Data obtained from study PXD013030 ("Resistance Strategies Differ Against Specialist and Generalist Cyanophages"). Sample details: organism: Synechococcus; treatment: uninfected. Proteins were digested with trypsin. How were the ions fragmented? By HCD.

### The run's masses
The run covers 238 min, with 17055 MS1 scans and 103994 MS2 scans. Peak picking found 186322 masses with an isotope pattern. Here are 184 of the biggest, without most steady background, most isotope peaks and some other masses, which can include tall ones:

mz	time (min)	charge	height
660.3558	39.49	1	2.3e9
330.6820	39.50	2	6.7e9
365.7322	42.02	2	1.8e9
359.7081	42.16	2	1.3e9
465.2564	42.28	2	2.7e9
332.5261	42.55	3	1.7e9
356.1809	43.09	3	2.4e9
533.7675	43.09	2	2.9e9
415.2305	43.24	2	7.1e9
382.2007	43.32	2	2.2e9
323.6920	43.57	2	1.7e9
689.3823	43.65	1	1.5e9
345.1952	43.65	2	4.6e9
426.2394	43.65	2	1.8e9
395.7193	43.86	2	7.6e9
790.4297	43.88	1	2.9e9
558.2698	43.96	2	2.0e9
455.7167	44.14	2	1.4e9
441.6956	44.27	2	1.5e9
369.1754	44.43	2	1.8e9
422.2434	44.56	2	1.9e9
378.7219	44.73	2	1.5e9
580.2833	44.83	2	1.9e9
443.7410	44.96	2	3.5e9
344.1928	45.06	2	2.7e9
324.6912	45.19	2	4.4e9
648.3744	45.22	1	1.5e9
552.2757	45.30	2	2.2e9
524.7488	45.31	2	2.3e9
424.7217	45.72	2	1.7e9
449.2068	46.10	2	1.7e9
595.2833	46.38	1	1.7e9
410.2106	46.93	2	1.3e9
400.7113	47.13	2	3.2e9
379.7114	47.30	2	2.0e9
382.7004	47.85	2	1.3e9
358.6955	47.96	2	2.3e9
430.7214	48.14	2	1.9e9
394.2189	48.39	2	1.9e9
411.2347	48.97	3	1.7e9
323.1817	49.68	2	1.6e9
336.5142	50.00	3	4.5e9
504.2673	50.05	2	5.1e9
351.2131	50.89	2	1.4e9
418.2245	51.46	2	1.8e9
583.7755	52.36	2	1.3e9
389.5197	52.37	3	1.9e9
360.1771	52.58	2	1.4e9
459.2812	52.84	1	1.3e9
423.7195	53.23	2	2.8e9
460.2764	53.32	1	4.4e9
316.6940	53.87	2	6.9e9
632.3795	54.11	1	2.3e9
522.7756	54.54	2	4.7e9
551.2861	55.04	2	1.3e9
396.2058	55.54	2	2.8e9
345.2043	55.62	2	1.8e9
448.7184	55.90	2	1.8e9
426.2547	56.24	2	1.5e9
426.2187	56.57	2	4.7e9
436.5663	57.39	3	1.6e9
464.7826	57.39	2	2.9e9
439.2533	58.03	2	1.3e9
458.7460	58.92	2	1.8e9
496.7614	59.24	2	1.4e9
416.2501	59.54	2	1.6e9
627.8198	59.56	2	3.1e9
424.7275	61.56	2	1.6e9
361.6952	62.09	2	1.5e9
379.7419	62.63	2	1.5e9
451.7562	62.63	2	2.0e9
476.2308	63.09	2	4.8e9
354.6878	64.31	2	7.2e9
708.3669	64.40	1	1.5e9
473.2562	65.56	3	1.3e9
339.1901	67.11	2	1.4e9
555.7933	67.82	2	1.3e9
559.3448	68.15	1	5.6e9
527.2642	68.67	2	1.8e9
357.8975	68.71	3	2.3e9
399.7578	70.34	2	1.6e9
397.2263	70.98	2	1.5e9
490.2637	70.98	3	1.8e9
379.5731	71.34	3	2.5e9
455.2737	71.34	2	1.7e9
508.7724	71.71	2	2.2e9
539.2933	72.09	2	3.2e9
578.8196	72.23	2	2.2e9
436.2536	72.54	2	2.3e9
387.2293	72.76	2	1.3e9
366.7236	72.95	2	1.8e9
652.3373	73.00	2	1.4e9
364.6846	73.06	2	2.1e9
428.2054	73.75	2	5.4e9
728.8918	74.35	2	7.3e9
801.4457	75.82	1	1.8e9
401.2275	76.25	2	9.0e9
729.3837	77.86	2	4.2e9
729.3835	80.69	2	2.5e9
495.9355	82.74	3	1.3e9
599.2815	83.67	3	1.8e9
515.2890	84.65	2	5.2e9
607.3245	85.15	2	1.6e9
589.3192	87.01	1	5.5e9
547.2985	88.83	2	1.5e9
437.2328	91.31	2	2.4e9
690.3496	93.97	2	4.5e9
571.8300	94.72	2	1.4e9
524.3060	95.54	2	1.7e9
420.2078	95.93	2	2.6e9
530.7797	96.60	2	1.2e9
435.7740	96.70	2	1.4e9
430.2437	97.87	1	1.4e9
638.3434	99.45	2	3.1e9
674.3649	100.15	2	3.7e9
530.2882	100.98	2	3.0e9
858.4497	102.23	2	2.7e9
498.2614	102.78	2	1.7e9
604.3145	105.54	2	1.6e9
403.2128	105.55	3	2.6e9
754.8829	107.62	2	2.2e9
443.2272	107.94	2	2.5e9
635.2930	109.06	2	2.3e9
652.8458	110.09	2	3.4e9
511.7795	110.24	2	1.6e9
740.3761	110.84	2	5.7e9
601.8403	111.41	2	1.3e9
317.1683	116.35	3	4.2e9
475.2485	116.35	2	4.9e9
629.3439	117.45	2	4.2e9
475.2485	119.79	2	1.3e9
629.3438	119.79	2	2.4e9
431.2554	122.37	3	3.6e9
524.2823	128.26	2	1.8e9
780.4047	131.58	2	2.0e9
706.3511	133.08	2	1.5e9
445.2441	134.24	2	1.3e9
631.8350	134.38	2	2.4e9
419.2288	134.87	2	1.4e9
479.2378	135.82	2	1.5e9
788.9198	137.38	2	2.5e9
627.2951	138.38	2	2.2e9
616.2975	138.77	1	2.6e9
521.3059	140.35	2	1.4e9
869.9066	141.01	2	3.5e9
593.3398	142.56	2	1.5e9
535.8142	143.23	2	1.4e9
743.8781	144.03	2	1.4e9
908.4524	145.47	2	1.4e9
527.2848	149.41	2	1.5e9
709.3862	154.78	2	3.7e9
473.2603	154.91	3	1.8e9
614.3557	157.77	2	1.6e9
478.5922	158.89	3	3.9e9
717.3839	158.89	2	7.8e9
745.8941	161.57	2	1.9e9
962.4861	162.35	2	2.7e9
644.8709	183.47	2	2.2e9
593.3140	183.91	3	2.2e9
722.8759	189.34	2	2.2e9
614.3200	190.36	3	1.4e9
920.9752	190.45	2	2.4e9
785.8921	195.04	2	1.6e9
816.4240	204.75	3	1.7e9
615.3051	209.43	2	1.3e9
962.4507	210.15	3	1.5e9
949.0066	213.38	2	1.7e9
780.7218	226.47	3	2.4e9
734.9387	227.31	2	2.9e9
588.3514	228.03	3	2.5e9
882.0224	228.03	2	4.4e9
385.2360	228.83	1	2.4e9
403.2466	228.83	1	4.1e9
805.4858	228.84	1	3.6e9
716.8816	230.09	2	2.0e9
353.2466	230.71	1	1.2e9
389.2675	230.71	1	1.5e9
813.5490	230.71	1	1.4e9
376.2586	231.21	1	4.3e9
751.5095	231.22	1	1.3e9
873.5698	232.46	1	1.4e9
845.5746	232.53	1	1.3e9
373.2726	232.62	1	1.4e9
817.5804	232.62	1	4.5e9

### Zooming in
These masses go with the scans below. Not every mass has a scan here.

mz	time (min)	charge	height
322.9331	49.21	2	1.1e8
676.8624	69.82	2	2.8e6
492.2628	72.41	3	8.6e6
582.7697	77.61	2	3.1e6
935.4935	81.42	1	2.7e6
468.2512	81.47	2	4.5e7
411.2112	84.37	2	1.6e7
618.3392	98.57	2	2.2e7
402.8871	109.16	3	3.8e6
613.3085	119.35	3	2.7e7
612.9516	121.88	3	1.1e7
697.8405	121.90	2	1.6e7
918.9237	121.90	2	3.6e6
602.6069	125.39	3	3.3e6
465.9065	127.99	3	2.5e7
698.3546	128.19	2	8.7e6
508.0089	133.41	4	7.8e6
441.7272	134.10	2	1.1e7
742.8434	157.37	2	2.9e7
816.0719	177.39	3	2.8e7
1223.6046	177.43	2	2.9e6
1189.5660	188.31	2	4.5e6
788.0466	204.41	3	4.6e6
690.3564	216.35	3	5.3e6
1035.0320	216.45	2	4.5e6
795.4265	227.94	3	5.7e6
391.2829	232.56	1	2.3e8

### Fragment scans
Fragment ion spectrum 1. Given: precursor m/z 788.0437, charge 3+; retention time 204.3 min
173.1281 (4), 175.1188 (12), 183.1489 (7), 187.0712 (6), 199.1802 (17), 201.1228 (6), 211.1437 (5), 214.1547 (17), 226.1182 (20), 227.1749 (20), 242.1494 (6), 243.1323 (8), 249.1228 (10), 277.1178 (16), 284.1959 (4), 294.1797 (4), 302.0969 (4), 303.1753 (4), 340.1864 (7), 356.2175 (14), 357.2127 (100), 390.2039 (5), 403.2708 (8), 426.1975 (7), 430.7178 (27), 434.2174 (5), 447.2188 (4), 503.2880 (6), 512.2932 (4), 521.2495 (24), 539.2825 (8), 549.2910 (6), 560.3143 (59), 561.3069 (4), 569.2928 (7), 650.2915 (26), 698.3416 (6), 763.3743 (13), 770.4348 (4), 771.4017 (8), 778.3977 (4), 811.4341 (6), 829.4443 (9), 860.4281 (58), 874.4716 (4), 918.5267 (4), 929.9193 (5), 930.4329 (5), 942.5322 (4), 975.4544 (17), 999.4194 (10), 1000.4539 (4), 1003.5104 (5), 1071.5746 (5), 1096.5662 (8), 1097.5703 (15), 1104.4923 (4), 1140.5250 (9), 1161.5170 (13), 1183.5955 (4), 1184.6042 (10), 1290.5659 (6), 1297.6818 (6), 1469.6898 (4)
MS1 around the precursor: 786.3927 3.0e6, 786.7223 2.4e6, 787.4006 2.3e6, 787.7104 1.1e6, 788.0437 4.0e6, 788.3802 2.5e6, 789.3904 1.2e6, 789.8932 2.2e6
Match: LLEFPAGTLEEGEDPLESMQR at M+1
Chance of being right: 0.90
Next best: none close
Fragment annotation:
y7 860.4281
y7 2+ 430.7178
y5 650.2915
y4 521.2495
int. PAG 226.1182
b2 227.1749
y8 975.4544
a2 199.1802
b3 356.2175
y10 1161.5170
y6 763.3743
y1 175.1188
b8 829.4443
int. PLE 340.1864
int. PAGTLE 569.2928
y11 1290.5659
b8-H2O 811.4341
b4 503.2880
y17 2+ 929.9193
int. LEF 390.2039
y3 434.2174
b10 1071.5746
int. GED 302.0969
b9 942.5322
y2 303.1753
y9 1104.4923

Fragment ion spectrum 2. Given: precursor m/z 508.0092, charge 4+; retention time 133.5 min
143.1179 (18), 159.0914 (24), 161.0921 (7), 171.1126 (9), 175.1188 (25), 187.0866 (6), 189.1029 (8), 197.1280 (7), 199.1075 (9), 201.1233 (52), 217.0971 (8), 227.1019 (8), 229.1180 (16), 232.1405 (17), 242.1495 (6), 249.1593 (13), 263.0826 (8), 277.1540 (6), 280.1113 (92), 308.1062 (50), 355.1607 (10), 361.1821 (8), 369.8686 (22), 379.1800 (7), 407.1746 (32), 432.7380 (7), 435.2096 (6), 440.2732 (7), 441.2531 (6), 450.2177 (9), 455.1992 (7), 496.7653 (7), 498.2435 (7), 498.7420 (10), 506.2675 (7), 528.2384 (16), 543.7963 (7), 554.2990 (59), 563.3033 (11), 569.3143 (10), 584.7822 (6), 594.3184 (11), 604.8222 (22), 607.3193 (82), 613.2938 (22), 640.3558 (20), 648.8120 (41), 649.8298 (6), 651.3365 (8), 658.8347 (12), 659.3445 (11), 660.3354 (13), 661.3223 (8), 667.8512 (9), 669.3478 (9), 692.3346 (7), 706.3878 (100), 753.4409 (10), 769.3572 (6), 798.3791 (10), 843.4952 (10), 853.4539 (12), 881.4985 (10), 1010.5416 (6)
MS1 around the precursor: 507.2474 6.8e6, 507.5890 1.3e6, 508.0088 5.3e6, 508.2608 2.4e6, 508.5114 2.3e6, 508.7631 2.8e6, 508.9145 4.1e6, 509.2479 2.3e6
Match: IYGTAWETPEQLAEHKR
Chance of being right: 0.99
Next best: none close
Fragment annotation:
y9 2+ 554.2990
y1 175.1188
W immonium 159.0914
y10 2+ 604.8222
y9 3+ 369.8686
y5 640.3558
a2 249.1593
y11-H2O 2+ 660.3354
y4 569.3143
y7 881.4985
y6 753.4409
int. PEQ 355.1607
y11 2+ 669.3478
y7-NH3 2+ 432.7380
y8-H2O 2+ 496.7653
y3 440.2732
b6 692.3346
b5 506.2675
b2 277.1540
y7 2+ 441.2531
y8 1010.5416

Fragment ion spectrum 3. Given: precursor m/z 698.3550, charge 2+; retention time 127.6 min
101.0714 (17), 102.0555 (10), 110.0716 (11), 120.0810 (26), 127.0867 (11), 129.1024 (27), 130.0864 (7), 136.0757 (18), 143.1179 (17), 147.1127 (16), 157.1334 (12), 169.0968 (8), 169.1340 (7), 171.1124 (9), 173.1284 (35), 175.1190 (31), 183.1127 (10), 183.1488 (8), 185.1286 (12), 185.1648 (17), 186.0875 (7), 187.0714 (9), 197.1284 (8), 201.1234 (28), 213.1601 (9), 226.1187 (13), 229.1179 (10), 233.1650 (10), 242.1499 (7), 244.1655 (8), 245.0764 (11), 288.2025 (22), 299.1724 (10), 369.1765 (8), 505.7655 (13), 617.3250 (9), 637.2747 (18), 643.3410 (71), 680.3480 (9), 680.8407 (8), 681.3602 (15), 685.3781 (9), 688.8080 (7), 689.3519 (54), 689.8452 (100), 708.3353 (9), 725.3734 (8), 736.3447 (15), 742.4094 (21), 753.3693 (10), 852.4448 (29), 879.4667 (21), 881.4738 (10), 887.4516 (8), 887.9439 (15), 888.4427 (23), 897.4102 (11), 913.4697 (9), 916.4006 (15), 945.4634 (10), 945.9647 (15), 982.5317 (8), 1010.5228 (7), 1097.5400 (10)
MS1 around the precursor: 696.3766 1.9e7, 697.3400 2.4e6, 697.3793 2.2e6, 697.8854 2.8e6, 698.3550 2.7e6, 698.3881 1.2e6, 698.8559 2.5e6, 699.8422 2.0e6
Match: QGLSMHVPEELR
Chance of being right: 0.99
Next best: none close
Fragment annotation:
parent-NH3 2+ 689.8452
y5 643.3410
parent-H2O 2+ 689.3519
int. LS-CO 173.1284
y1 175.1190
int. LS 201.1234
y2 288.2025
y7 879.4667
y6 742.4094
b6-NH3 637.2747
int. GL-CO 143.1179
a1 101.0714
b7-NH3 736.3447
H immonium 110.0716
b7 753.3693
E immonium 102.0555
b3 299.1724
y9 1097.5400
int. LS-H2O 183.1127
int. GL 171.1124
a7 725.3734
b4-NH3 369.1765
int. VP 197.1284
b2 186.0875
int. VP-CO 169.1340

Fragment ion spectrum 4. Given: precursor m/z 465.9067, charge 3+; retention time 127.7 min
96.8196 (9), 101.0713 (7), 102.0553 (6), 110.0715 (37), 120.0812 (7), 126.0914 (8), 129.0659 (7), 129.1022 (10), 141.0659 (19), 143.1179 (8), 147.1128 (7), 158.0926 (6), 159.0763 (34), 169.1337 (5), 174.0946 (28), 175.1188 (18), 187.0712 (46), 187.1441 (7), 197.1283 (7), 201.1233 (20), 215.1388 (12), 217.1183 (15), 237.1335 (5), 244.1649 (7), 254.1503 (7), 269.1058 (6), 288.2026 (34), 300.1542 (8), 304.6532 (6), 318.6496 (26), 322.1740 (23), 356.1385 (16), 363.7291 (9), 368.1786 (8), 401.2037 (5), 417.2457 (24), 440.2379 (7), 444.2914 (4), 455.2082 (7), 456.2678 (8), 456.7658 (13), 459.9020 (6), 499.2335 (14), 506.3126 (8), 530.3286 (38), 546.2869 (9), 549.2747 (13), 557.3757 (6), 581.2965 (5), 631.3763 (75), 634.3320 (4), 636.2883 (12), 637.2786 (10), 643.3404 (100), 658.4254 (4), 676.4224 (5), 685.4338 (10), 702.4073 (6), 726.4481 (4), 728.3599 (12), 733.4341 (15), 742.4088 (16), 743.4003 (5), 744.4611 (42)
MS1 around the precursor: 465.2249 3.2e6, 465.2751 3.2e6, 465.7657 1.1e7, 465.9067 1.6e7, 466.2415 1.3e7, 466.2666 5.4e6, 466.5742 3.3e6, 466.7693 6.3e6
The same neutral mass as scan 3, in a different charge state and at about the same time. Recurring here: that scan's y1, y2, y5 and y6.
Match: QGLSMHVPEELR
Chance of being right: 0.99
Next best: none close
Fragment annotation:
y5 643.3404
H immonium 110.0715
y2 288.2026
b6-H2O 2+ 318.6496
y3 417.2457
y5 2+ 322.1740
y1 175.1188
int. SMH 356.1385
y6 742.4088
b5-H2O 499.2335
y9 2+ 549.2747
b6-H2O 636.2883
b6-NH3 637.2786
y4 546.2869
a1 101.0713
int. SMHV 455.2082
y7 2+ 440.2379
E immonium 102.0553
a2 158.0926
parent-H2O 3+ 459.9020
y11 2+ 634.3320

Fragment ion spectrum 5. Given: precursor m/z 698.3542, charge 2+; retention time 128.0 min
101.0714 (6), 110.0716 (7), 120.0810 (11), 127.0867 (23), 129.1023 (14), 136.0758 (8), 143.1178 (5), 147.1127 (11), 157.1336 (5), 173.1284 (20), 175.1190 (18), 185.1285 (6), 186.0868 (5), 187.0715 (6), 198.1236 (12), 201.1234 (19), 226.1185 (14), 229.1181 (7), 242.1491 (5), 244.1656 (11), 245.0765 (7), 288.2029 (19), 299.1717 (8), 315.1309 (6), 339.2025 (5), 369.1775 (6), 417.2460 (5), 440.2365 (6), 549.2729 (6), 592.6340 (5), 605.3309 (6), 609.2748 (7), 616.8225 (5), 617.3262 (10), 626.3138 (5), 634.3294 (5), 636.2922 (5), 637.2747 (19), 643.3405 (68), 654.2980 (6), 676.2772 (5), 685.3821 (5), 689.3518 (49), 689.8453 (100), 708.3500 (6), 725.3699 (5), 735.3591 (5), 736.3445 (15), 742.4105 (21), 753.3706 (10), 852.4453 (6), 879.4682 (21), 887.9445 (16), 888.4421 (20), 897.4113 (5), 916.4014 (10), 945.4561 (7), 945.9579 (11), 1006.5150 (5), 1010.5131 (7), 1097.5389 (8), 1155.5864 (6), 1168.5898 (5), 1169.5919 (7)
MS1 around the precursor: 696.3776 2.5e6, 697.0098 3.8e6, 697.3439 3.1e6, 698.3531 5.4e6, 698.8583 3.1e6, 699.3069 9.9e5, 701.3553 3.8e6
The same precursor as scan 3 and at about the same time. The peaks in common include that scan's b3, b7, y1, y2, y5, y6, y7 and y9.
Match: QGLSMHVPEELR
Chance of being right: 0.99
Next best: none close
Fragment annotation:
parent-NH3 2+ 689.8453
y5 643.3405
parent-H2O 2+ 689.3518
y7 879.4682
y6 742.4105
int. LS-CO 173.1284
int. LS 201.1234
y2 288.2029
b6-NH3 637.2747
y1 175.1190
b7-NH3 736.3445
b7 753.3706
y9 1097.5389
b3 299.1717
y8 1010.5131
H immonium 110.0716
a1 101.0714
y9 2+ 549.2729
y7 2+ 440.2365
b6 654.2980
b4-NH3 369.1775
y5-NH3 626.3138
b7-H2O 735.3591
y3 417.2460
y11 2+ 634.3294
b2 186.0868
b6-H2O 636.2922

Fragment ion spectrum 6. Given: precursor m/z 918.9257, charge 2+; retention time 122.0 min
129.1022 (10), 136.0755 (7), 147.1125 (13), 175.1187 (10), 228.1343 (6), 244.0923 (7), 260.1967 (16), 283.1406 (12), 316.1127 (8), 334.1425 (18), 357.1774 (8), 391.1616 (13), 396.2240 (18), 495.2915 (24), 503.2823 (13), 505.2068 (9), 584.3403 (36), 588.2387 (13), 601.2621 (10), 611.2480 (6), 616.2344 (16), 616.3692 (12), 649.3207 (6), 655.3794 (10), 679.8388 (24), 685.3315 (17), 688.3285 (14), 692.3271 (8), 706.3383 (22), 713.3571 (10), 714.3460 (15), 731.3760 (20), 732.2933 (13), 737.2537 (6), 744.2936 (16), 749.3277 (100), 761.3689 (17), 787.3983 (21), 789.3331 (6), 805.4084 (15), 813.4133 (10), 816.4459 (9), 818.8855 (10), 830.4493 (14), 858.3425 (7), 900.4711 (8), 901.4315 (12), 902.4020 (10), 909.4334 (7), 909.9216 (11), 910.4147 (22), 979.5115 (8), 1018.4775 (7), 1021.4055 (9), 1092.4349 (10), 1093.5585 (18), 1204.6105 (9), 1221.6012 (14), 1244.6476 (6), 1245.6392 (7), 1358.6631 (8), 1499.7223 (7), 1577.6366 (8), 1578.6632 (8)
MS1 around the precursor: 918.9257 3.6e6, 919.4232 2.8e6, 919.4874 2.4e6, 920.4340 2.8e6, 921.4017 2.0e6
Match: AEDYHQNYAELNELK
Chance of being right: 0.99
Next best: none close
Fragment annotation:
y11 2+ 679.8388
parent-NH3 2+ 910.4147
y9 1093.5585
y12 2+ 761.3689
b5 616.2344
y2 260.1967
b6 744.2936
y10 1221.6012
y4 503.2823
y1 147.1125
a5 588.2387
y5 616.3692
parent-H2O 2+ 909.9216
b9 1092.4349
y13 2+ 818.8855
y1-H2O 129.1022
b8 1021.4055
y7 816.4459
y11 1358.6631
int. ELN 357.1774
b13 1577.6366
y8 979.5115
b3 316.1127
Y immonium 136.0755
b7 858.3425
b13 2+ 789.3331
b10 2+ 611.2480

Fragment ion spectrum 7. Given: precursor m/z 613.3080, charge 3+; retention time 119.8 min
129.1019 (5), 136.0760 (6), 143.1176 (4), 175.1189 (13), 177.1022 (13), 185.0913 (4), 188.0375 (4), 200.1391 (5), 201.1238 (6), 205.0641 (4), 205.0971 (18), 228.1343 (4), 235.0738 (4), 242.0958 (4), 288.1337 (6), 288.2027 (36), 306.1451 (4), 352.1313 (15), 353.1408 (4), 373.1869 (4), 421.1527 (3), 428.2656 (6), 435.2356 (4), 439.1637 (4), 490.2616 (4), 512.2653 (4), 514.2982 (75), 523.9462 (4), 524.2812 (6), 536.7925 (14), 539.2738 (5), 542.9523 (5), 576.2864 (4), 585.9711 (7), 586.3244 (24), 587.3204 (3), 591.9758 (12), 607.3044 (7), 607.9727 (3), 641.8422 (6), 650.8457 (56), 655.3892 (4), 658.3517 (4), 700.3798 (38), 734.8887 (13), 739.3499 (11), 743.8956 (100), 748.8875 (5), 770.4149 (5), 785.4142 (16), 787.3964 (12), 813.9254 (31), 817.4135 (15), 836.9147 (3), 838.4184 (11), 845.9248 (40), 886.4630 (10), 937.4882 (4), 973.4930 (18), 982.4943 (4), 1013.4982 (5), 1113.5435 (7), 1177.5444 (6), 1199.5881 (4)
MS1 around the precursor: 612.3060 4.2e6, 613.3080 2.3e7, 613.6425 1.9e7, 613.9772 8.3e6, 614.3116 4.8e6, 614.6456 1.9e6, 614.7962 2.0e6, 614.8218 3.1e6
Match: FGM(+15.99)SVEVSTVRDPELR
Chance of being right: 0.99
Next best: none close
Fragment annotation:
y13 2+ 743.8956
y4 514.2982
y11 2+ 650.8457
y15 2+ 845.9248
y12 2+ 700.3798
y2 288.2027
y15-CH4SO 2+ 813.9254
y10 2+ 586.3244
b2 205.0971
y14-CH4SO 2+ 785.4142
y14 2+ 817.4135
b3 352.1313
y9 2+ 536.7925
y13-H2O 2+ 734.8887
y1 175.1189
a2 177.1022
parent-CH4SO 3+ 591.9758
parent-H2O 3+ 607.3044
b3-CH4SO 288.1337
int. TV 201.1238
y11-H2O 2+ 641.8422
int. M(+15.99)S 235.0738
int. GM(+15.99) 205.0641
b4 439.1637
y15-H2O 2+ 836.9147
b4-H2O 421.1527

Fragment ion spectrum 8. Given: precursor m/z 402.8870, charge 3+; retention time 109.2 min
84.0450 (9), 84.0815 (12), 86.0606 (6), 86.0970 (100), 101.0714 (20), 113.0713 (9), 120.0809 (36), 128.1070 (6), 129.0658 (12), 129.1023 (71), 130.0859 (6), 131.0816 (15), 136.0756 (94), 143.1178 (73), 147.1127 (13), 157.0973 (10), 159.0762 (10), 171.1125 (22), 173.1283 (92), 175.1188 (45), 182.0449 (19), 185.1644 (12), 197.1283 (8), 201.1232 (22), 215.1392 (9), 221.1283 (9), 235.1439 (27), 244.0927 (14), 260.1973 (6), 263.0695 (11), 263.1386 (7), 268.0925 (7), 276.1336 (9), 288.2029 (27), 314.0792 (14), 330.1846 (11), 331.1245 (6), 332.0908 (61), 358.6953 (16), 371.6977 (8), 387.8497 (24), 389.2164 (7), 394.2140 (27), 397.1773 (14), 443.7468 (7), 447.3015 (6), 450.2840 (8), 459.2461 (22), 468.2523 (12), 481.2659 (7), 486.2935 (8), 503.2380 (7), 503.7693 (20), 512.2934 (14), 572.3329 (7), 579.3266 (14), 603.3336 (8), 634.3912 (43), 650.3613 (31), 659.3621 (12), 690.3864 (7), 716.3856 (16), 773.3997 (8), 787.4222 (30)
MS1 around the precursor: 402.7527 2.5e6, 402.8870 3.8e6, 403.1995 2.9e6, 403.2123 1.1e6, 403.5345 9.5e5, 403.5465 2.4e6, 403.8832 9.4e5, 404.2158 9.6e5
Match: TVAGS(+27.99)IAEFKR
Chance of being right: 0.85
Next best: none close
Fragment annotation:
L/I immonium 86.0970
a2 173.1283
y1 175.1188
F immonium 120.0809
y5 650.3613
b2 201.1232
y8-H2O 2+ 459.2461
y9 2+ 503.7693
y4 579.3266
int. AGS(+27.99) 244.0927
y8 2+ 468.2523
K-NH3 immonium 84.0815
E-H2O immonium 84.0450
y3 450.2840

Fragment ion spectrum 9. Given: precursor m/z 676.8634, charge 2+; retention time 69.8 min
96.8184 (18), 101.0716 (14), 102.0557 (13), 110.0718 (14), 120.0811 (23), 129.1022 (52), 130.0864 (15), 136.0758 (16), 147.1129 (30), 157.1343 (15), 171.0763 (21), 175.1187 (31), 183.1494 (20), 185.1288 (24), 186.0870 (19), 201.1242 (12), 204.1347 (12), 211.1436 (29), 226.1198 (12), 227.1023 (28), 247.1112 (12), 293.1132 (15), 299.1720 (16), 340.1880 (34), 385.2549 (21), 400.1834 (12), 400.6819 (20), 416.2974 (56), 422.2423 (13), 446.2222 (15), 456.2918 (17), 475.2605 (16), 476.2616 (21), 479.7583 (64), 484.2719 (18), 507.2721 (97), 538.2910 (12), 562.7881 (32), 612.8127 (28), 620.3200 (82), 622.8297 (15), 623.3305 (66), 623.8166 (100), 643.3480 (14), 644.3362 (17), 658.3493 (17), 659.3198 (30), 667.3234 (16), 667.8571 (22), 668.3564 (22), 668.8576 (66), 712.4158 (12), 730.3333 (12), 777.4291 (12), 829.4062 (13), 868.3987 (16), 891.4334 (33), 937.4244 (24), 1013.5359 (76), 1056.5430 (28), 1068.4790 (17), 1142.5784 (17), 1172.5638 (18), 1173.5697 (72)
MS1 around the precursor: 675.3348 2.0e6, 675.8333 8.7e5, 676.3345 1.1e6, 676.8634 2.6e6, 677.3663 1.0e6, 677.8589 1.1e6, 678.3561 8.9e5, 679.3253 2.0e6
Match: LPEPQQEDLRK
Chance of being right: 0.99
Next best: none close
Fragment annotation:
y8 2+ 507.2721
y10 2+ 620.3200
y8 1013.5359
y3 416.2974
y1-H2O 129.1022
b3 340.1880
y9-H2O 2+ 562.7881
y1 147.1129
b2 211.1436
b8 937.4244
parent-H2O 2+ M+1 668.3564
parent-H2O 2+ 667.8571
a2 183.1494
y9 1142.5784
y1-NH3 130.0864
Q immonium 101.0716
E immonium 102.0557

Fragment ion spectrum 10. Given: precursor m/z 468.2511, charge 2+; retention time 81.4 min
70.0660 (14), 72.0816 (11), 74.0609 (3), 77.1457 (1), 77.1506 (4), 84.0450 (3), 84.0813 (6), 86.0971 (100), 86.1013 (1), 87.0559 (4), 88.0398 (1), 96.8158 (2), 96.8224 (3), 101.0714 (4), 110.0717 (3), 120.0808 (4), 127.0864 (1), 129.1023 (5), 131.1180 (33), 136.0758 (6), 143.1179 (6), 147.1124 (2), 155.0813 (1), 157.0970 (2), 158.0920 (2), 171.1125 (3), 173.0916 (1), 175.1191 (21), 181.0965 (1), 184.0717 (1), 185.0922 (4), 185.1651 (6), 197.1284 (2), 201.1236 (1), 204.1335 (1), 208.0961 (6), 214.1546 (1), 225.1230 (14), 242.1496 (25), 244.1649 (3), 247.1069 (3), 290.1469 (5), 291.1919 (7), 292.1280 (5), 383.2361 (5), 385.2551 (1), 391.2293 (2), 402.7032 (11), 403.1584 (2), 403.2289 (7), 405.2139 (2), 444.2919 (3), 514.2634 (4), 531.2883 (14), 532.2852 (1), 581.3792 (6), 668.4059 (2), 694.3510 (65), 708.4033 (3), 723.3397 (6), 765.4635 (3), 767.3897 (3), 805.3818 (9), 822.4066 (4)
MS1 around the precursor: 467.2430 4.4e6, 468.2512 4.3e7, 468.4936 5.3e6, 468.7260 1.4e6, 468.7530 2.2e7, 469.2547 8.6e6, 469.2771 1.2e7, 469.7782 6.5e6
Match: LQYQIDR
Chance of being right: 0.99
Next best: none close
Fragment annotation:
L/I immonium 86.0971
y5 694.3510
b2 242.1496
y1 175.1191
b2-NH3 225.1230
y4 531.2883
y6-H2O 2+ 402.7032
y6-NH3 805.3818
y3 403.2289
Y immonium 136.0758
y2 290.1469
int. QY 292.1280
y6 822.4066
y4-NH3 514.2634
Q immonium 101.0714
Q-NH3 immonium 84.0450
b3 405.2139
y1-NH3 158.0920
a2 214.1546
D immonium 88.0398

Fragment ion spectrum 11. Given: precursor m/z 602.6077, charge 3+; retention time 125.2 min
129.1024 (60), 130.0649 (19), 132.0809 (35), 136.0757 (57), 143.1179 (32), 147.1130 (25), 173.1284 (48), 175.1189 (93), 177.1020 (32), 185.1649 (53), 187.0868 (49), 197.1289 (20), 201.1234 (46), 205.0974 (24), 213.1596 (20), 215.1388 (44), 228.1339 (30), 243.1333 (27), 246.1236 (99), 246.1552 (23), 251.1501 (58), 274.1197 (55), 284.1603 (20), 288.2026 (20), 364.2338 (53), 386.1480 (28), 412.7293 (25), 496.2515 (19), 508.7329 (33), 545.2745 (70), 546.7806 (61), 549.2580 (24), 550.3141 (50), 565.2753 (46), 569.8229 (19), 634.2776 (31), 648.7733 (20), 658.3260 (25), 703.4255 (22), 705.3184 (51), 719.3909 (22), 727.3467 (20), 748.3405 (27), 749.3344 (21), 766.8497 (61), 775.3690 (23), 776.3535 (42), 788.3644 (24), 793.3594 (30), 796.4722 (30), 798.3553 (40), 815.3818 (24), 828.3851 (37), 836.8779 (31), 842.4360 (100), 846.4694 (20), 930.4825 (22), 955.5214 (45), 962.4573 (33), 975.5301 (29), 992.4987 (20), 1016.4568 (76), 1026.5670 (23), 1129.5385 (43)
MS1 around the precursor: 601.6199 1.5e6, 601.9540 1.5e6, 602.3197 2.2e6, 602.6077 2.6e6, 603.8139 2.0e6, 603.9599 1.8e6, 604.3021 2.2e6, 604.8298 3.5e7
Match: SWGC(+57.02)SVIGMTNHTEAR
Chance of being right: 0.99
Next best: none close
Fragment annotation:
a2 246.1236
y1 175.1189
y9 1016.4568
y14 2+ 766.8497
b2 274.1197
y10 2+ 565.2753
y10 1129.5385
y7 828.3851
y9 2+ 508.7329
y12 2+ 658.3260
y2 246.1552
y6 727.3467

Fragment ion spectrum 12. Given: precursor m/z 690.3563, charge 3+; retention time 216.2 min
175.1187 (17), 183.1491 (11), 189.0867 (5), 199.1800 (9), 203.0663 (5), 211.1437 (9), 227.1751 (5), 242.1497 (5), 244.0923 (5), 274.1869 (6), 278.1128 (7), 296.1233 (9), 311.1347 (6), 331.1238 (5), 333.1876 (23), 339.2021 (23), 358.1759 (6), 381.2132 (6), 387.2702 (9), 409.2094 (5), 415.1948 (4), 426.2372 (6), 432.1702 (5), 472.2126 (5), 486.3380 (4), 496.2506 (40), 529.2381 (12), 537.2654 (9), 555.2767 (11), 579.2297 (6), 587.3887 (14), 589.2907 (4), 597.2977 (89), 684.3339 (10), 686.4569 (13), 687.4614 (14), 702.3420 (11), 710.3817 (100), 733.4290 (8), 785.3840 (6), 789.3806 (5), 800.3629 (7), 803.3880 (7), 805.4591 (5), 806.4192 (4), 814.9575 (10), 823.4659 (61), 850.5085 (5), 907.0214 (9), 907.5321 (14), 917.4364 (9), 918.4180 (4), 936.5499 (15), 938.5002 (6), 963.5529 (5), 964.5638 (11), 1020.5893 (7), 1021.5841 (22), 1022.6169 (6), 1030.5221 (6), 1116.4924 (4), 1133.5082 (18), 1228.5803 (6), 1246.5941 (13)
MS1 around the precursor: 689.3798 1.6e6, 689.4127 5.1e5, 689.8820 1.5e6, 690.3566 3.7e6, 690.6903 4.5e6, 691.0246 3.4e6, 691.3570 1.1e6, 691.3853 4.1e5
Match: ESPLQFTSDQLLLTYGTR
Chance of being right: 0.99
Next best: none close
Fragment annotation:
y6 710.3817
y5 597.2977
y7 823.4659
y4 496.2506
int. PLQ 339.2021
y3 333.1876
b10 1133.5082
y1 175.1187
y8 936.5499
b11 1246.5941
int. PL-CO 183.1491
b6 702.3420
b5 555.2767
b6-H2O 684.3339
b3-H2O 296.1233
b5-H2O 537.2654
int. LL-CO 199.1800
int. PL 211.1437
b7 803.3880
int. SPLQ 426.2372
b7-H2O 785.3840
b11-H2O 1228.5803
int. SDQ 331.1238
int. LL 227.1751
int. TSDQ 432.1702
y7-H2O 805.4591
int. DQ 244.0923
b4-H2O 409.2094
int. SD 203.0663
int. LQ 242.1497
a2 189.0867
b10-NH3 1116.4924

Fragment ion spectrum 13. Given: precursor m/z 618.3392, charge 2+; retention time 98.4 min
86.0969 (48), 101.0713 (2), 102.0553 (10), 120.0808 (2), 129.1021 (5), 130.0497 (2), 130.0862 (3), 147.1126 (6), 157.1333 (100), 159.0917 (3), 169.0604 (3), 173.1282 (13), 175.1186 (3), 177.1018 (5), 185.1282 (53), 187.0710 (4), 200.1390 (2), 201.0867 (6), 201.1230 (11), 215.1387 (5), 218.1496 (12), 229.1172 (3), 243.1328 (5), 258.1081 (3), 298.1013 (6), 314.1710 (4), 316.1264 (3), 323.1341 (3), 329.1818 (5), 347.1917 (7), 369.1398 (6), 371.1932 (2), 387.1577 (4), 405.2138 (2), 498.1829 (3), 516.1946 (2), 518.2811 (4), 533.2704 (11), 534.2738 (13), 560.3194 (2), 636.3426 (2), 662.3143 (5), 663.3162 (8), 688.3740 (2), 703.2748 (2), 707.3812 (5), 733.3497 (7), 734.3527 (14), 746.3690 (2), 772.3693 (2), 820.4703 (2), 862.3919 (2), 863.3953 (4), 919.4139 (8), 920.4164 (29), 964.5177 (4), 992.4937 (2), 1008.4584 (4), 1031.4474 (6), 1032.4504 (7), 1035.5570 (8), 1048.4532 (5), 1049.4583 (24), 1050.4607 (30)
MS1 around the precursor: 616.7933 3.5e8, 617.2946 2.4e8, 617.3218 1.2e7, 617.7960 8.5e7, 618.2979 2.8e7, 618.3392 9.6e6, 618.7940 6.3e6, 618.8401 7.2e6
Against scan 8, the neutral mass is about 29.02 Da heavier. Shared peaks include that scan's b2 and y1. Shifted by that mass, divided by the ion's charge: that scan's y9 2+ to 518.2811.
Match: TVAGSIAEFK(+57.02)R
Chance of being right: 0.50
Next best: TVAGSIAE(+57.02)FKR (0.20)
Fragment annotation, taking the likeliest candidate:
L/I immonium 86.0969
a2 173.1282
b2 201.1230
E immonium 102.0553
y9 1035.5570
b4 329.1818
y5 707.3812
y8 964.5177
y9 2+ 518.2811
y1 175.1186
F immonium 120.0808
y4 636.3426
y6 820.4703

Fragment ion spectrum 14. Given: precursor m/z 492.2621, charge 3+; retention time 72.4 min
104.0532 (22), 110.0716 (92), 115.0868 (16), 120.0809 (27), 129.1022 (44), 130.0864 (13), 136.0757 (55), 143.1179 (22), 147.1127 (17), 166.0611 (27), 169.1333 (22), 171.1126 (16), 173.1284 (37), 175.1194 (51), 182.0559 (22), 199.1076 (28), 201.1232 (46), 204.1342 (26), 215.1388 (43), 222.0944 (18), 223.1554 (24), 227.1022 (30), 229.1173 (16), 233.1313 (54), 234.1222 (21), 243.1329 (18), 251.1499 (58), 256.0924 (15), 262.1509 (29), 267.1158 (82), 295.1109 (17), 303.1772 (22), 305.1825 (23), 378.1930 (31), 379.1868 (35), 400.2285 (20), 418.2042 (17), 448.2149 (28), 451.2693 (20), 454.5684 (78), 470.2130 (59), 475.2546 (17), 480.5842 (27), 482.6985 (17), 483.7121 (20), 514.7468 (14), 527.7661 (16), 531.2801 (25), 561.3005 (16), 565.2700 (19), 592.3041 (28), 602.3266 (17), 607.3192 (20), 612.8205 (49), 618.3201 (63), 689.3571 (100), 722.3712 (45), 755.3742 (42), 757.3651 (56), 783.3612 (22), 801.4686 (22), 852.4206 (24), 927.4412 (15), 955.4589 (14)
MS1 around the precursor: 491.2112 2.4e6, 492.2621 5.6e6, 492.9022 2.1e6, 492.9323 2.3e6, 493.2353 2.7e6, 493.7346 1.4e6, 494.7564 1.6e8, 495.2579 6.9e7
Match: LHGLVAEHGIGESR
Chance of being right: 0.99
Next best: none close
Fragment annotation:
H immonium 110.0716
y13 3+ 454.5684
y6 618.3201
b2 251.1499
y1 175.1194
y12 2+ 612.8205
y7 755.3742
y7 2+ 378.1930
y2 262.1509
y4 448.2149
a2 223.1554
b12 2+ 607.3192
y5 561.3005
y10 2+ 527.7661
y9 955.4589

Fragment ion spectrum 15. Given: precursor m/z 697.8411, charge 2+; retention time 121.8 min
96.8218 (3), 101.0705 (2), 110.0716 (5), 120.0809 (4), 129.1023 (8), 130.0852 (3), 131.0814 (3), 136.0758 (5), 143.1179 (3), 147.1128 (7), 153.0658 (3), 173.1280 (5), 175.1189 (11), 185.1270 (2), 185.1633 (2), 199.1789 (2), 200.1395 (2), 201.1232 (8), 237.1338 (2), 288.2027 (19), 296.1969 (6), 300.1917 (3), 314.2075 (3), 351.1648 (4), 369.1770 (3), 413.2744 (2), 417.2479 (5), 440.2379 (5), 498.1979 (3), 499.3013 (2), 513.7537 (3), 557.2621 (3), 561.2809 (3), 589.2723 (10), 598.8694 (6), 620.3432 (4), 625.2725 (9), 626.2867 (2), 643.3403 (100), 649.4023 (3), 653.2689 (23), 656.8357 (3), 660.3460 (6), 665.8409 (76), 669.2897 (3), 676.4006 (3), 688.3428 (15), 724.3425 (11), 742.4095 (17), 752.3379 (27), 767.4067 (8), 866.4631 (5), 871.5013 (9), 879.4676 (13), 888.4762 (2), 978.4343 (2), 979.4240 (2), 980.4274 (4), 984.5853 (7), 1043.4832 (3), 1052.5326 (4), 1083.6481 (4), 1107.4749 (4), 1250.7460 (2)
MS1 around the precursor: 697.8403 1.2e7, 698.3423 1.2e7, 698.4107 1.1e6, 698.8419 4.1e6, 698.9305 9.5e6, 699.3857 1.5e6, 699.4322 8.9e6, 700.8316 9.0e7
Compared with scan 5, this peptide measures about 1.03 Da lighter. The peaks in common include that scan's y1, y2, y3, y5, y6, y7 and y7 2+. Shifted by that mass: that scan's b6 to 653.2689, b7 to 752.3379.
Match: (-17.03)-QGLSM(+15.99)HVPEELR
Chance of being right: 0.99
Next best: none close
Fragment annotation:
y5 643.3403
parent-CH4SO 2+ 665.8409
b7 752.3379
b6 653.2689
y2 288.2027
y6 742.4095
b7-CH4SO 688.3428
y7 879.4676
a7 724.3425
y1 175.1189
b6-CH4SO 589.2723
a6 625.2725
int. LS 201.1232
H immonium 110.0716
y7 2+ 440.2379
int. LS-CO 173.1280
y3 417.2479
b4-H2O 351.1648
b10 1107.4749
b5-H2O 498.1979
b4 369.1770
y8 2+ 513.7537
b10-CH4SO 1043.4832
int. HV 237.1338
b9 978.4343
Q immonium 101.0705

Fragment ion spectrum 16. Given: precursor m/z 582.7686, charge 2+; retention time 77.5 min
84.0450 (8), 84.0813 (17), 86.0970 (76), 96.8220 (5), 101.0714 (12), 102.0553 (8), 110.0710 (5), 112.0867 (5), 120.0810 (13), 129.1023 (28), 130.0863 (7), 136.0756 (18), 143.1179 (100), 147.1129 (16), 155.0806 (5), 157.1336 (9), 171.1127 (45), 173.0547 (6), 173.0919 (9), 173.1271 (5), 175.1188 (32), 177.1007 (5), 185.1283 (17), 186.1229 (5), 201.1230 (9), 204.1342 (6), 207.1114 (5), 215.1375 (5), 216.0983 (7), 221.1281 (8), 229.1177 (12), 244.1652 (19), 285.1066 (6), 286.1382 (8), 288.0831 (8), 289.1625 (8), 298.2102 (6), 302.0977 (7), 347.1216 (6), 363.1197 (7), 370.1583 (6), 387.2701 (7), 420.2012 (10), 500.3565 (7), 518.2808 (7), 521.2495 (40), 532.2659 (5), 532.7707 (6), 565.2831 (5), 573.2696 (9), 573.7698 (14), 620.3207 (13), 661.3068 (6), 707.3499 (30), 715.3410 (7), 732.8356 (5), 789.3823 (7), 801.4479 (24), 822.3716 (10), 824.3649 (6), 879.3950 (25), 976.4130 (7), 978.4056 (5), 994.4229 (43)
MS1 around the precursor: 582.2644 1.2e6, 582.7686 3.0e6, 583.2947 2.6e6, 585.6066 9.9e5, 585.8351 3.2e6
Match: GLDGDSVTMNR
Chance of being right: 0.99
Next best: none close
Fragment annotation:
a2 143.1179
L/I immonium 86.0970
b2 171.1127
y9 994.4229
y4 521.2495
y1 175.1188
y6 707.3499
y8 879.3950
parent-H2O 2+ 573.7698
y5 620.3207
int. LD 229.1177
y3 420.2012
y7 822.3716
int. VT 201.1230
y2 289.1625
int. DGD 288.0831
b3 286.1382
y9-H2O 976.4130
int. DG 173.0547
int. VT-CO 173.1271
R-NH3 immonium 112.0867

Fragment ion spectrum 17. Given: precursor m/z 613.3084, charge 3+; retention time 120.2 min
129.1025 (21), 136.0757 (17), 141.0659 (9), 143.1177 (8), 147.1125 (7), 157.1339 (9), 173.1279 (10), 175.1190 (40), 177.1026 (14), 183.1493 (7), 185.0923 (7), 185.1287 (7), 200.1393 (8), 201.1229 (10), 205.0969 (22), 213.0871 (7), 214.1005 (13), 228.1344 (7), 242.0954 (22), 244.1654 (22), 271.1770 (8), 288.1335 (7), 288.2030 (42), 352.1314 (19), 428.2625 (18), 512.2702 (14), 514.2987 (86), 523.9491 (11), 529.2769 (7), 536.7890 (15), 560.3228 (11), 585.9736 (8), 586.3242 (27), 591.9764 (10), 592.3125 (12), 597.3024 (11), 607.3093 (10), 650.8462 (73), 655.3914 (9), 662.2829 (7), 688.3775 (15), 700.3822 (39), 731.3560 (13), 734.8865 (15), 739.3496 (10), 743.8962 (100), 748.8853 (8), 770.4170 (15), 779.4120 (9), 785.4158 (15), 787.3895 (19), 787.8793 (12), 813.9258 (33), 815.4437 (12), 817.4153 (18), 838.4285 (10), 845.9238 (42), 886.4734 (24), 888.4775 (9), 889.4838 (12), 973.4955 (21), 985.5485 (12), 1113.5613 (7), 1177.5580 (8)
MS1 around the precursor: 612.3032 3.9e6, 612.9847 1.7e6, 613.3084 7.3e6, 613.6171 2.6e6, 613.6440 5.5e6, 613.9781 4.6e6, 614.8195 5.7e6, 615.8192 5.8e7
The same precursor as scan 7 and at about the same time. Shared peaks include that scan's y4, y9 2+, y10 2+, y11 2+, y12 2+, y13 2+, y14 2+ and y15 2+.
Match: FGM(+15.99)SVEVSTVRDPELR
Chance of being right: 0.99
Next best: none close
Fragment annotation:
y13 2+ 743.8962
y4 514.2987
y11 2+ 650.8462
y2 288.2030
y15 2+ 845.9238
y1 175.1190
y12 2+ 700.3822
y15-CH4SO 2+ 813.9258
y10 2+ 586.3242
b2 205.0969
b3 352.1314
y14 2+ 817.4153
y13-H2O 2+ 734.8865
y14-CH4SO 2+ 785.4158
y9 2+ 536.7890
a2 177.1026
parent-CH4SO 3+ M+1 592.3125
y8 985.5485
int. TV 201.1229
parent-CH4SO 3+ 591.9764
int. TV-CO 173.1279
parent-H2O 3+ 607.3093
y2-NH3 271.1770
int. DP 213.0871
int. DP-CO 185.0923
b3-CH4SO 288.1335

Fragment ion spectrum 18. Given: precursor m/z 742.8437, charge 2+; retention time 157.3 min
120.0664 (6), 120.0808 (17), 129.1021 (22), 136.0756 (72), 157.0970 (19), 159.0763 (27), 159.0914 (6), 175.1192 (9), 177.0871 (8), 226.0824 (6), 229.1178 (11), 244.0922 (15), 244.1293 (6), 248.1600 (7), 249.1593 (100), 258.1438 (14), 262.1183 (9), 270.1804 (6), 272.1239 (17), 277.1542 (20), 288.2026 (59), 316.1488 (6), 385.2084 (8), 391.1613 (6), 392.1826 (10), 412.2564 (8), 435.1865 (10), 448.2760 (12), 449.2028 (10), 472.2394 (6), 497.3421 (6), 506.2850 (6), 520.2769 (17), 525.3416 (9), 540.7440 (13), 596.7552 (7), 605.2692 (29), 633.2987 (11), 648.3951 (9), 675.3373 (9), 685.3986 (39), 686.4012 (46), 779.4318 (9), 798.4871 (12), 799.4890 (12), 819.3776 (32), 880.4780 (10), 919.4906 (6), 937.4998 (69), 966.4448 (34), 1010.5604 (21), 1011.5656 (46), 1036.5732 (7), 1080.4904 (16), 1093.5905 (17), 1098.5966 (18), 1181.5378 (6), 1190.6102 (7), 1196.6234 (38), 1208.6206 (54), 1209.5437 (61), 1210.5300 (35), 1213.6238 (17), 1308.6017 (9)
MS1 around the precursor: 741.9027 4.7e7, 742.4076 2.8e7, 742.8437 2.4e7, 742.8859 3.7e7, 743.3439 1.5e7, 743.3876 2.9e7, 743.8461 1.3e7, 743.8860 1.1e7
Match: RPESYWFNEVGT
Chance of being right: 0.99
Next best: none close
Fragment annotation:
Y immonium 136.0756
b7 966.4448
b6 819.3776
b9 2+ 605.2692
y2-H2O 159.0763
F immonium 120.0808
b8 1080.4904
y3-H2O 258.1438
b8 2+ 540.7440
b5 633.2987
b10 1308.6017
y2 177.0871
b9-NH3 2+ 596.7552
int. FNE 391.1613
W immonium 159.0914
y1 120.0664

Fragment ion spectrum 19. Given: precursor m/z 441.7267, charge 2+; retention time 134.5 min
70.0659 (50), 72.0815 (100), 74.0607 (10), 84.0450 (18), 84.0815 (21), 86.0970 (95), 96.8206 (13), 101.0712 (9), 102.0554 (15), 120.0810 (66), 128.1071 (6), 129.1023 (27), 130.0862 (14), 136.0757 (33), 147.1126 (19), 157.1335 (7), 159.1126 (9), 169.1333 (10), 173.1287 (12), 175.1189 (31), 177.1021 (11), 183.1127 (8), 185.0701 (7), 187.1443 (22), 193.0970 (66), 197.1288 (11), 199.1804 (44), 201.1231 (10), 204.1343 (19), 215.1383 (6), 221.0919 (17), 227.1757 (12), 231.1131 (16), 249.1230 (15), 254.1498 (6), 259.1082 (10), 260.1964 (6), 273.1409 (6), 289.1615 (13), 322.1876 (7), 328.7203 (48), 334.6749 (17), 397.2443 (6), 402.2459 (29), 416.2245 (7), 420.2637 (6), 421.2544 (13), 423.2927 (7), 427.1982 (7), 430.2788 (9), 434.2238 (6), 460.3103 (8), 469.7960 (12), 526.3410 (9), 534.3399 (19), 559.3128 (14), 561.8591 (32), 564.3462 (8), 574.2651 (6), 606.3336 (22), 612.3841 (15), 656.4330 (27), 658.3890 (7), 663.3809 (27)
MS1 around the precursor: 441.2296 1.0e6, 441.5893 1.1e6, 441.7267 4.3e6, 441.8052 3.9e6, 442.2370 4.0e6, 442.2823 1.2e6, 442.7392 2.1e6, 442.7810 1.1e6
Match: EFGFLNR
Chance of being right: 0.90
Next best: none close
Fragment annotation:
L/I immonium 86.0970
F immonium 120.0810
y1 175.1189
y3 402.2459
y5 606.3336
E-H2O immonium 84.0450
a2 249.1230
a1 102.0554
y2 289.1615
b2-H2O 259.1082

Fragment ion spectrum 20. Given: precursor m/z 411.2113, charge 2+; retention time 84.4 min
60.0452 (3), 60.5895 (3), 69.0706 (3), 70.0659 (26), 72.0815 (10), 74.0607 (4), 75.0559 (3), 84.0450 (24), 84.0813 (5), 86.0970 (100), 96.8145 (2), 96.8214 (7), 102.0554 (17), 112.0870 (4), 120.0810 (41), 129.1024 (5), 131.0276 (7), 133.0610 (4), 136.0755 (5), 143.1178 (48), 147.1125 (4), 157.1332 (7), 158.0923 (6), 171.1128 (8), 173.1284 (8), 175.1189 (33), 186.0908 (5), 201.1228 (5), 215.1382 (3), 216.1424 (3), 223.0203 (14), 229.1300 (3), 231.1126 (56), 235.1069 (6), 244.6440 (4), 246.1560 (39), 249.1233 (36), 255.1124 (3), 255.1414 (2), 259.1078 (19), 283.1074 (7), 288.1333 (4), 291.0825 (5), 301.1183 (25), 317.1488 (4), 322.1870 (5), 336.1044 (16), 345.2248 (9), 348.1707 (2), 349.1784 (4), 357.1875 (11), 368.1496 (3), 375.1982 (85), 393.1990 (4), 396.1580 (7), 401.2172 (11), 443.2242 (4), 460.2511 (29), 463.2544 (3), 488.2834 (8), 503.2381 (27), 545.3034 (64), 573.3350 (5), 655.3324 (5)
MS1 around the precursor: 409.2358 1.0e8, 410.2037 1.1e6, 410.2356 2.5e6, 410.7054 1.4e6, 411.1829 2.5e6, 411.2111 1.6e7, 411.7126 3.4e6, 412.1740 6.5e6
Match: EFGIEAR
Chance of being right: 0.99
Next best: none close
Fragment annotation:
L/I immonium 86.0970
y3 375.1982
y5 545.3034
int. GI-CO 143.1178
F immonium 120.0810
y2 246.1560
a2 249.1233
y1 175.1189
E-H2O immonium 84.0450
b2-H2O 259.1078
a1 102.0554
y3-H2O 357.1875
y4 488.2834
int. GI 171.1128
y1-NH3 158.0923
R-NH3 immonium 112.0870
y4 2+ 244.6440
y2-NH3 229.1300

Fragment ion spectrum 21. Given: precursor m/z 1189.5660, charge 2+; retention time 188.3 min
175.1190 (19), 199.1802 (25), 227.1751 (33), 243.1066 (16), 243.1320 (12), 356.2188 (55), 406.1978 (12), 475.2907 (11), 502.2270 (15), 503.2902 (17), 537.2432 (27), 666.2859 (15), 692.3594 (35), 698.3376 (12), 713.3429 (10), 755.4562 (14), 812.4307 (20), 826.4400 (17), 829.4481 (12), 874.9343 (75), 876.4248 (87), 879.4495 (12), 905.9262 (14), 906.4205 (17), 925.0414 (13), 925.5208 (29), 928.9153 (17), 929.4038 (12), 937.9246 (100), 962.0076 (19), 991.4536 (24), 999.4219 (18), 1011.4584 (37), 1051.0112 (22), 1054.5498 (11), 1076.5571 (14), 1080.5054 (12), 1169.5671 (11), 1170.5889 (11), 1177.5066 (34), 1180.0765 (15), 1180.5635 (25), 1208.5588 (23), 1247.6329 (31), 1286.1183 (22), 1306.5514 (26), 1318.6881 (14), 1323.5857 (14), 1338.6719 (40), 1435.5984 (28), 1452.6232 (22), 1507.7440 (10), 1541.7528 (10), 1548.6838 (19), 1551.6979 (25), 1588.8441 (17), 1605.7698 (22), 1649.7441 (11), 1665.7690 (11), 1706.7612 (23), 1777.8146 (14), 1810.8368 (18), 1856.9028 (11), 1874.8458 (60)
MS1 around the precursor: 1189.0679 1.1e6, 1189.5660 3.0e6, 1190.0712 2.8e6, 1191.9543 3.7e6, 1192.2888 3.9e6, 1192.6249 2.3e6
Match: LLEFPAGTLEEGEDPLESM(+15.99)QR at M+1
Chance of being right: 0.99
Next best: none close
Fragment annotation:
y17 2+ 937.9246
y7 876.4248
y17 1874.8458
b3 356.2188
y18 2+ 1011.4584
y10 1177.5066
b2 227.1751
y12 1435.5984
y4 537.2432
y11 1306.5514
parent-NH3 2+ 1180.5635
a2 199.1802
y8 991.4536
y15 1706.7612
y7-CH4SO 812.4307
y1 175.1190
y13 1548.6838
y17-CH4SO 1810.8368
y17-CH4SO 2+ M+1 906.4205
b4 503.2902
y17-H2O 2+ 928.9153
y5 666.2859
y17-CH4SO 2+ 905.9262
b8 829.4481
int. LE 243.1320
y17-NH3 2+ 929.4038
y14 1649.7441
a4 475.2907

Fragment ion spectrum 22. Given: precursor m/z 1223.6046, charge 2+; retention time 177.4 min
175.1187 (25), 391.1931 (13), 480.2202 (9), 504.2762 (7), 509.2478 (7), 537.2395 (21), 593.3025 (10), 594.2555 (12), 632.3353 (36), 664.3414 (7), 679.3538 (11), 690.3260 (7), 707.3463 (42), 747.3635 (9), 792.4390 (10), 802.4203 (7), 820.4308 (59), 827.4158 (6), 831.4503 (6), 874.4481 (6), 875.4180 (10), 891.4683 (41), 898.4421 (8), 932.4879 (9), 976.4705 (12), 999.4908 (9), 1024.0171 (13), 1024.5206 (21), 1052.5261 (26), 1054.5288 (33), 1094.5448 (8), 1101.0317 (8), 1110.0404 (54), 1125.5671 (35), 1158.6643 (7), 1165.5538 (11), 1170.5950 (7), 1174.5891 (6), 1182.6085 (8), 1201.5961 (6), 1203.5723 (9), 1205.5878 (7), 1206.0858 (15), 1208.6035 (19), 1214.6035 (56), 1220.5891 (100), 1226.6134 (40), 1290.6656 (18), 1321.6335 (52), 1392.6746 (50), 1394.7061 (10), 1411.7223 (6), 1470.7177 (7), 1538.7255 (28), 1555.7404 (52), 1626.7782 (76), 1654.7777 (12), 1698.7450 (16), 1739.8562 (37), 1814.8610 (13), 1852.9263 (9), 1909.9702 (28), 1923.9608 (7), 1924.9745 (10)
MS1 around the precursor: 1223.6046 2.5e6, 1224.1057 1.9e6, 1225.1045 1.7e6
Match: VQN(+0.98)GHGLIAYATPFTQDQLSER
Chance of being right: 0.98
Next best: none close
Fragment annotation:
y10 1220.5891
y14 1626.7782
b8 820.4308
parent-H2O 2+ 1214.6035
y20 2+ 1110.0404
y11 1321.6335
y13 1555.7404
y12 1392.6746
b7 707.3463
b9 891.4683
b12 1226.6134
y15 1739.8562
y5 632.3353
b11 1125.5671
b10 1054.5288
y13-NH3 1538.7255
y17 1909.9702
y19 2+ 1052.5261
y1 175.1187
y18 2+ M+1 1024.5206
b5 537.2395
b12-H2O 1208.6035
y3 391.1931
b17 1814.8610
y18 2+ 1024.0171
b6 594.2555
y8 976.4705
a7 679.3538
y21-NH3 2+ 1165.5538
a8 792.4390
y7 875.4180
y16 1852.9263
y10-NH3 1203.5723
y6 747.3635
y20-H2O 2+ 1101.0317
a5 509.2478
b8-H2O 802.4203
b7-NH3 690.3260
y4 504.2762
b9-NH3 874.4481

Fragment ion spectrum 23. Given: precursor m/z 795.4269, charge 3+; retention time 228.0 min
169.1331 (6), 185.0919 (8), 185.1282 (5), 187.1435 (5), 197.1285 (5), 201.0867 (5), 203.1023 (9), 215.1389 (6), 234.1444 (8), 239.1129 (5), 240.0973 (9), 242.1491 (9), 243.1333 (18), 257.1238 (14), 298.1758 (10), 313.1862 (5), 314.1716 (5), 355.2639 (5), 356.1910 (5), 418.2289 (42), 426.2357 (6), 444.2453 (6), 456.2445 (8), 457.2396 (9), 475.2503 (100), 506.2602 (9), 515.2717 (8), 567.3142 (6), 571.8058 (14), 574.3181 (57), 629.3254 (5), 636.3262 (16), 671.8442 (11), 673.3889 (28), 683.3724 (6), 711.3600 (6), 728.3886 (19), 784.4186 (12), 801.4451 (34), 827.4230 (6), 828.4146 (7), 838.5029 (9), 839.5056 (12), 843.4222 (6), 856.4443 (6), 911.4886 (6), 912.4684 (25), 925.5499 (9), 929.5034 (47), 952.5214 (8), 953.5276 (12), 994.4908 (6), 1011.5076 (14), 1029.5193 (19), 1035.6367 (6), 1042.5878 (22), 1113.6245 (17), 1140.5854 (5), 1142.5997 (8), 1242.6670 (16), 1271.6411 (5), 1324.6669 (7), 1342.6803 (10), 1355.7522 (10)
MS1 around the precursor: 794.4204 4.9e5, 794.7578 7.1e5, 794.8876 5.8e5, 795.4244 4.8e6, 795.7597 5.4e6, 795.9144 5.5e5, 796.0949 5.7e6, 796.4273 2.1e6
Match: TTLGAANVDSVLEAIQQVVGPSSK
Chance of being right: 0.99
Next best: none close
Fragment annotation:
y5 475.2503
y6 574.3181
y9 929.5034
y4 418.2289
y8 801.4451
y7 673.3889
y9-NH3 912.4684
y10 1042.5878
b8 728.3886
b11 1029.5193
int. LE 243.1333
y11 1113.6245
y12 1242.6670
int. QQ 257.1238
b11-H2O 1011.5076
y8-NH3 784.4186
b14 1342.6803
b3-H2O 298.1758
y13 1355.7522
int. IQ 242.1491
b2 203.1023
y5-H2O 457.2396
b2-H2O 185.0919
y2 234.1444
b12 1142.5997
b14-H2O 1324.6669
b5 444.2453
int. TL 215.1389
b5-H2O 426.2357
y9-H2O 911.4886
b9 843.4222
b8-NH3 711.3600
int. LEA 314.1716
int. TL-CO 187.1435
int. TL-H2O 197.1285
b7 629.3254
int. AIQ 313.1862
b13 1271.6411
int. EA 201.0867
int. AI 185.1282
int. QQV 356.1910

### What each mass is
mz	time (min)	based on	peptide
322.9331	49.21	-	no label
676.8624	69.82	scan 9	LPEPQQEDLRK
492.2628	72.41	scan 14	LHGLVAEHGIGESR
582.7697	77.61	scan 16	GLDGDSVTMNR
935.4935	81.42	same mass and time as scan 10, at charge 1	LQYQIDR
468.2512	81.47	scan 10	LQYQIDR
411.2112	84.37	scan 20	EFGIEAR
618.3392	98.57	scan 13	TVAGSIAEFK(+57.02)R (uncertain)
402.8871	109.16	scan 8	TVAGS(+27.99)IAEFKR
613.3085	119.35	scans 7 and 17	FGM(+15.99)SVEVSTVRDPELR
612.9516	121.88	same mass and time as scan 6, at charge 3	AEDYHQNYAELNELK
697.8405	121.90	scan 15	(-17.03)-QGLSM(+15.99)HVPEELR
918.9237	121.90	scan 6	AEDYHQNYAELNELK
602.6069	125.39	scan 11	SWGC(+57.02)SVIGMTNHTEAR
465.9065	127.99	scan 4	QGLSMHVPEELR
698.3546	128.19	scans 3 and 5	QGLSMHVPEELR
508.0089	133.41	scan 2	IYGTAWETPEQLAEHKR
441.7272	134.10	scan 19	EFGFLNR
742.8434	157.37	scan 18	RPESYWFNEVGT
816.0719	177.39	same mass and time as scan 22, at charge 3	VQN(+0.98)GHGLIAYATPFTQDQLSER
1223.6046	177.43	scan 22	VQN(+0.98)GHGLIAYATPFTQDQLSER
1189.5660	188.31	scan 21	LLEFPAGTLEEGEDPLESM(+15.99)QR at M+1
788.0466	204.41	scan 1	LLEFPAGTLEEGEDPLESMQR at M+1
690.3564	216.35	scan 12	ESPLQFTSDQLLLTYGTR
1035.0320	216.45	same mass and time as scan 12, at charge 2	ESPLQFTSDQLLLTYGTR
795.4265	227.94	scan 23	TTLGAANVDSVLEAIQQVVGPSSK
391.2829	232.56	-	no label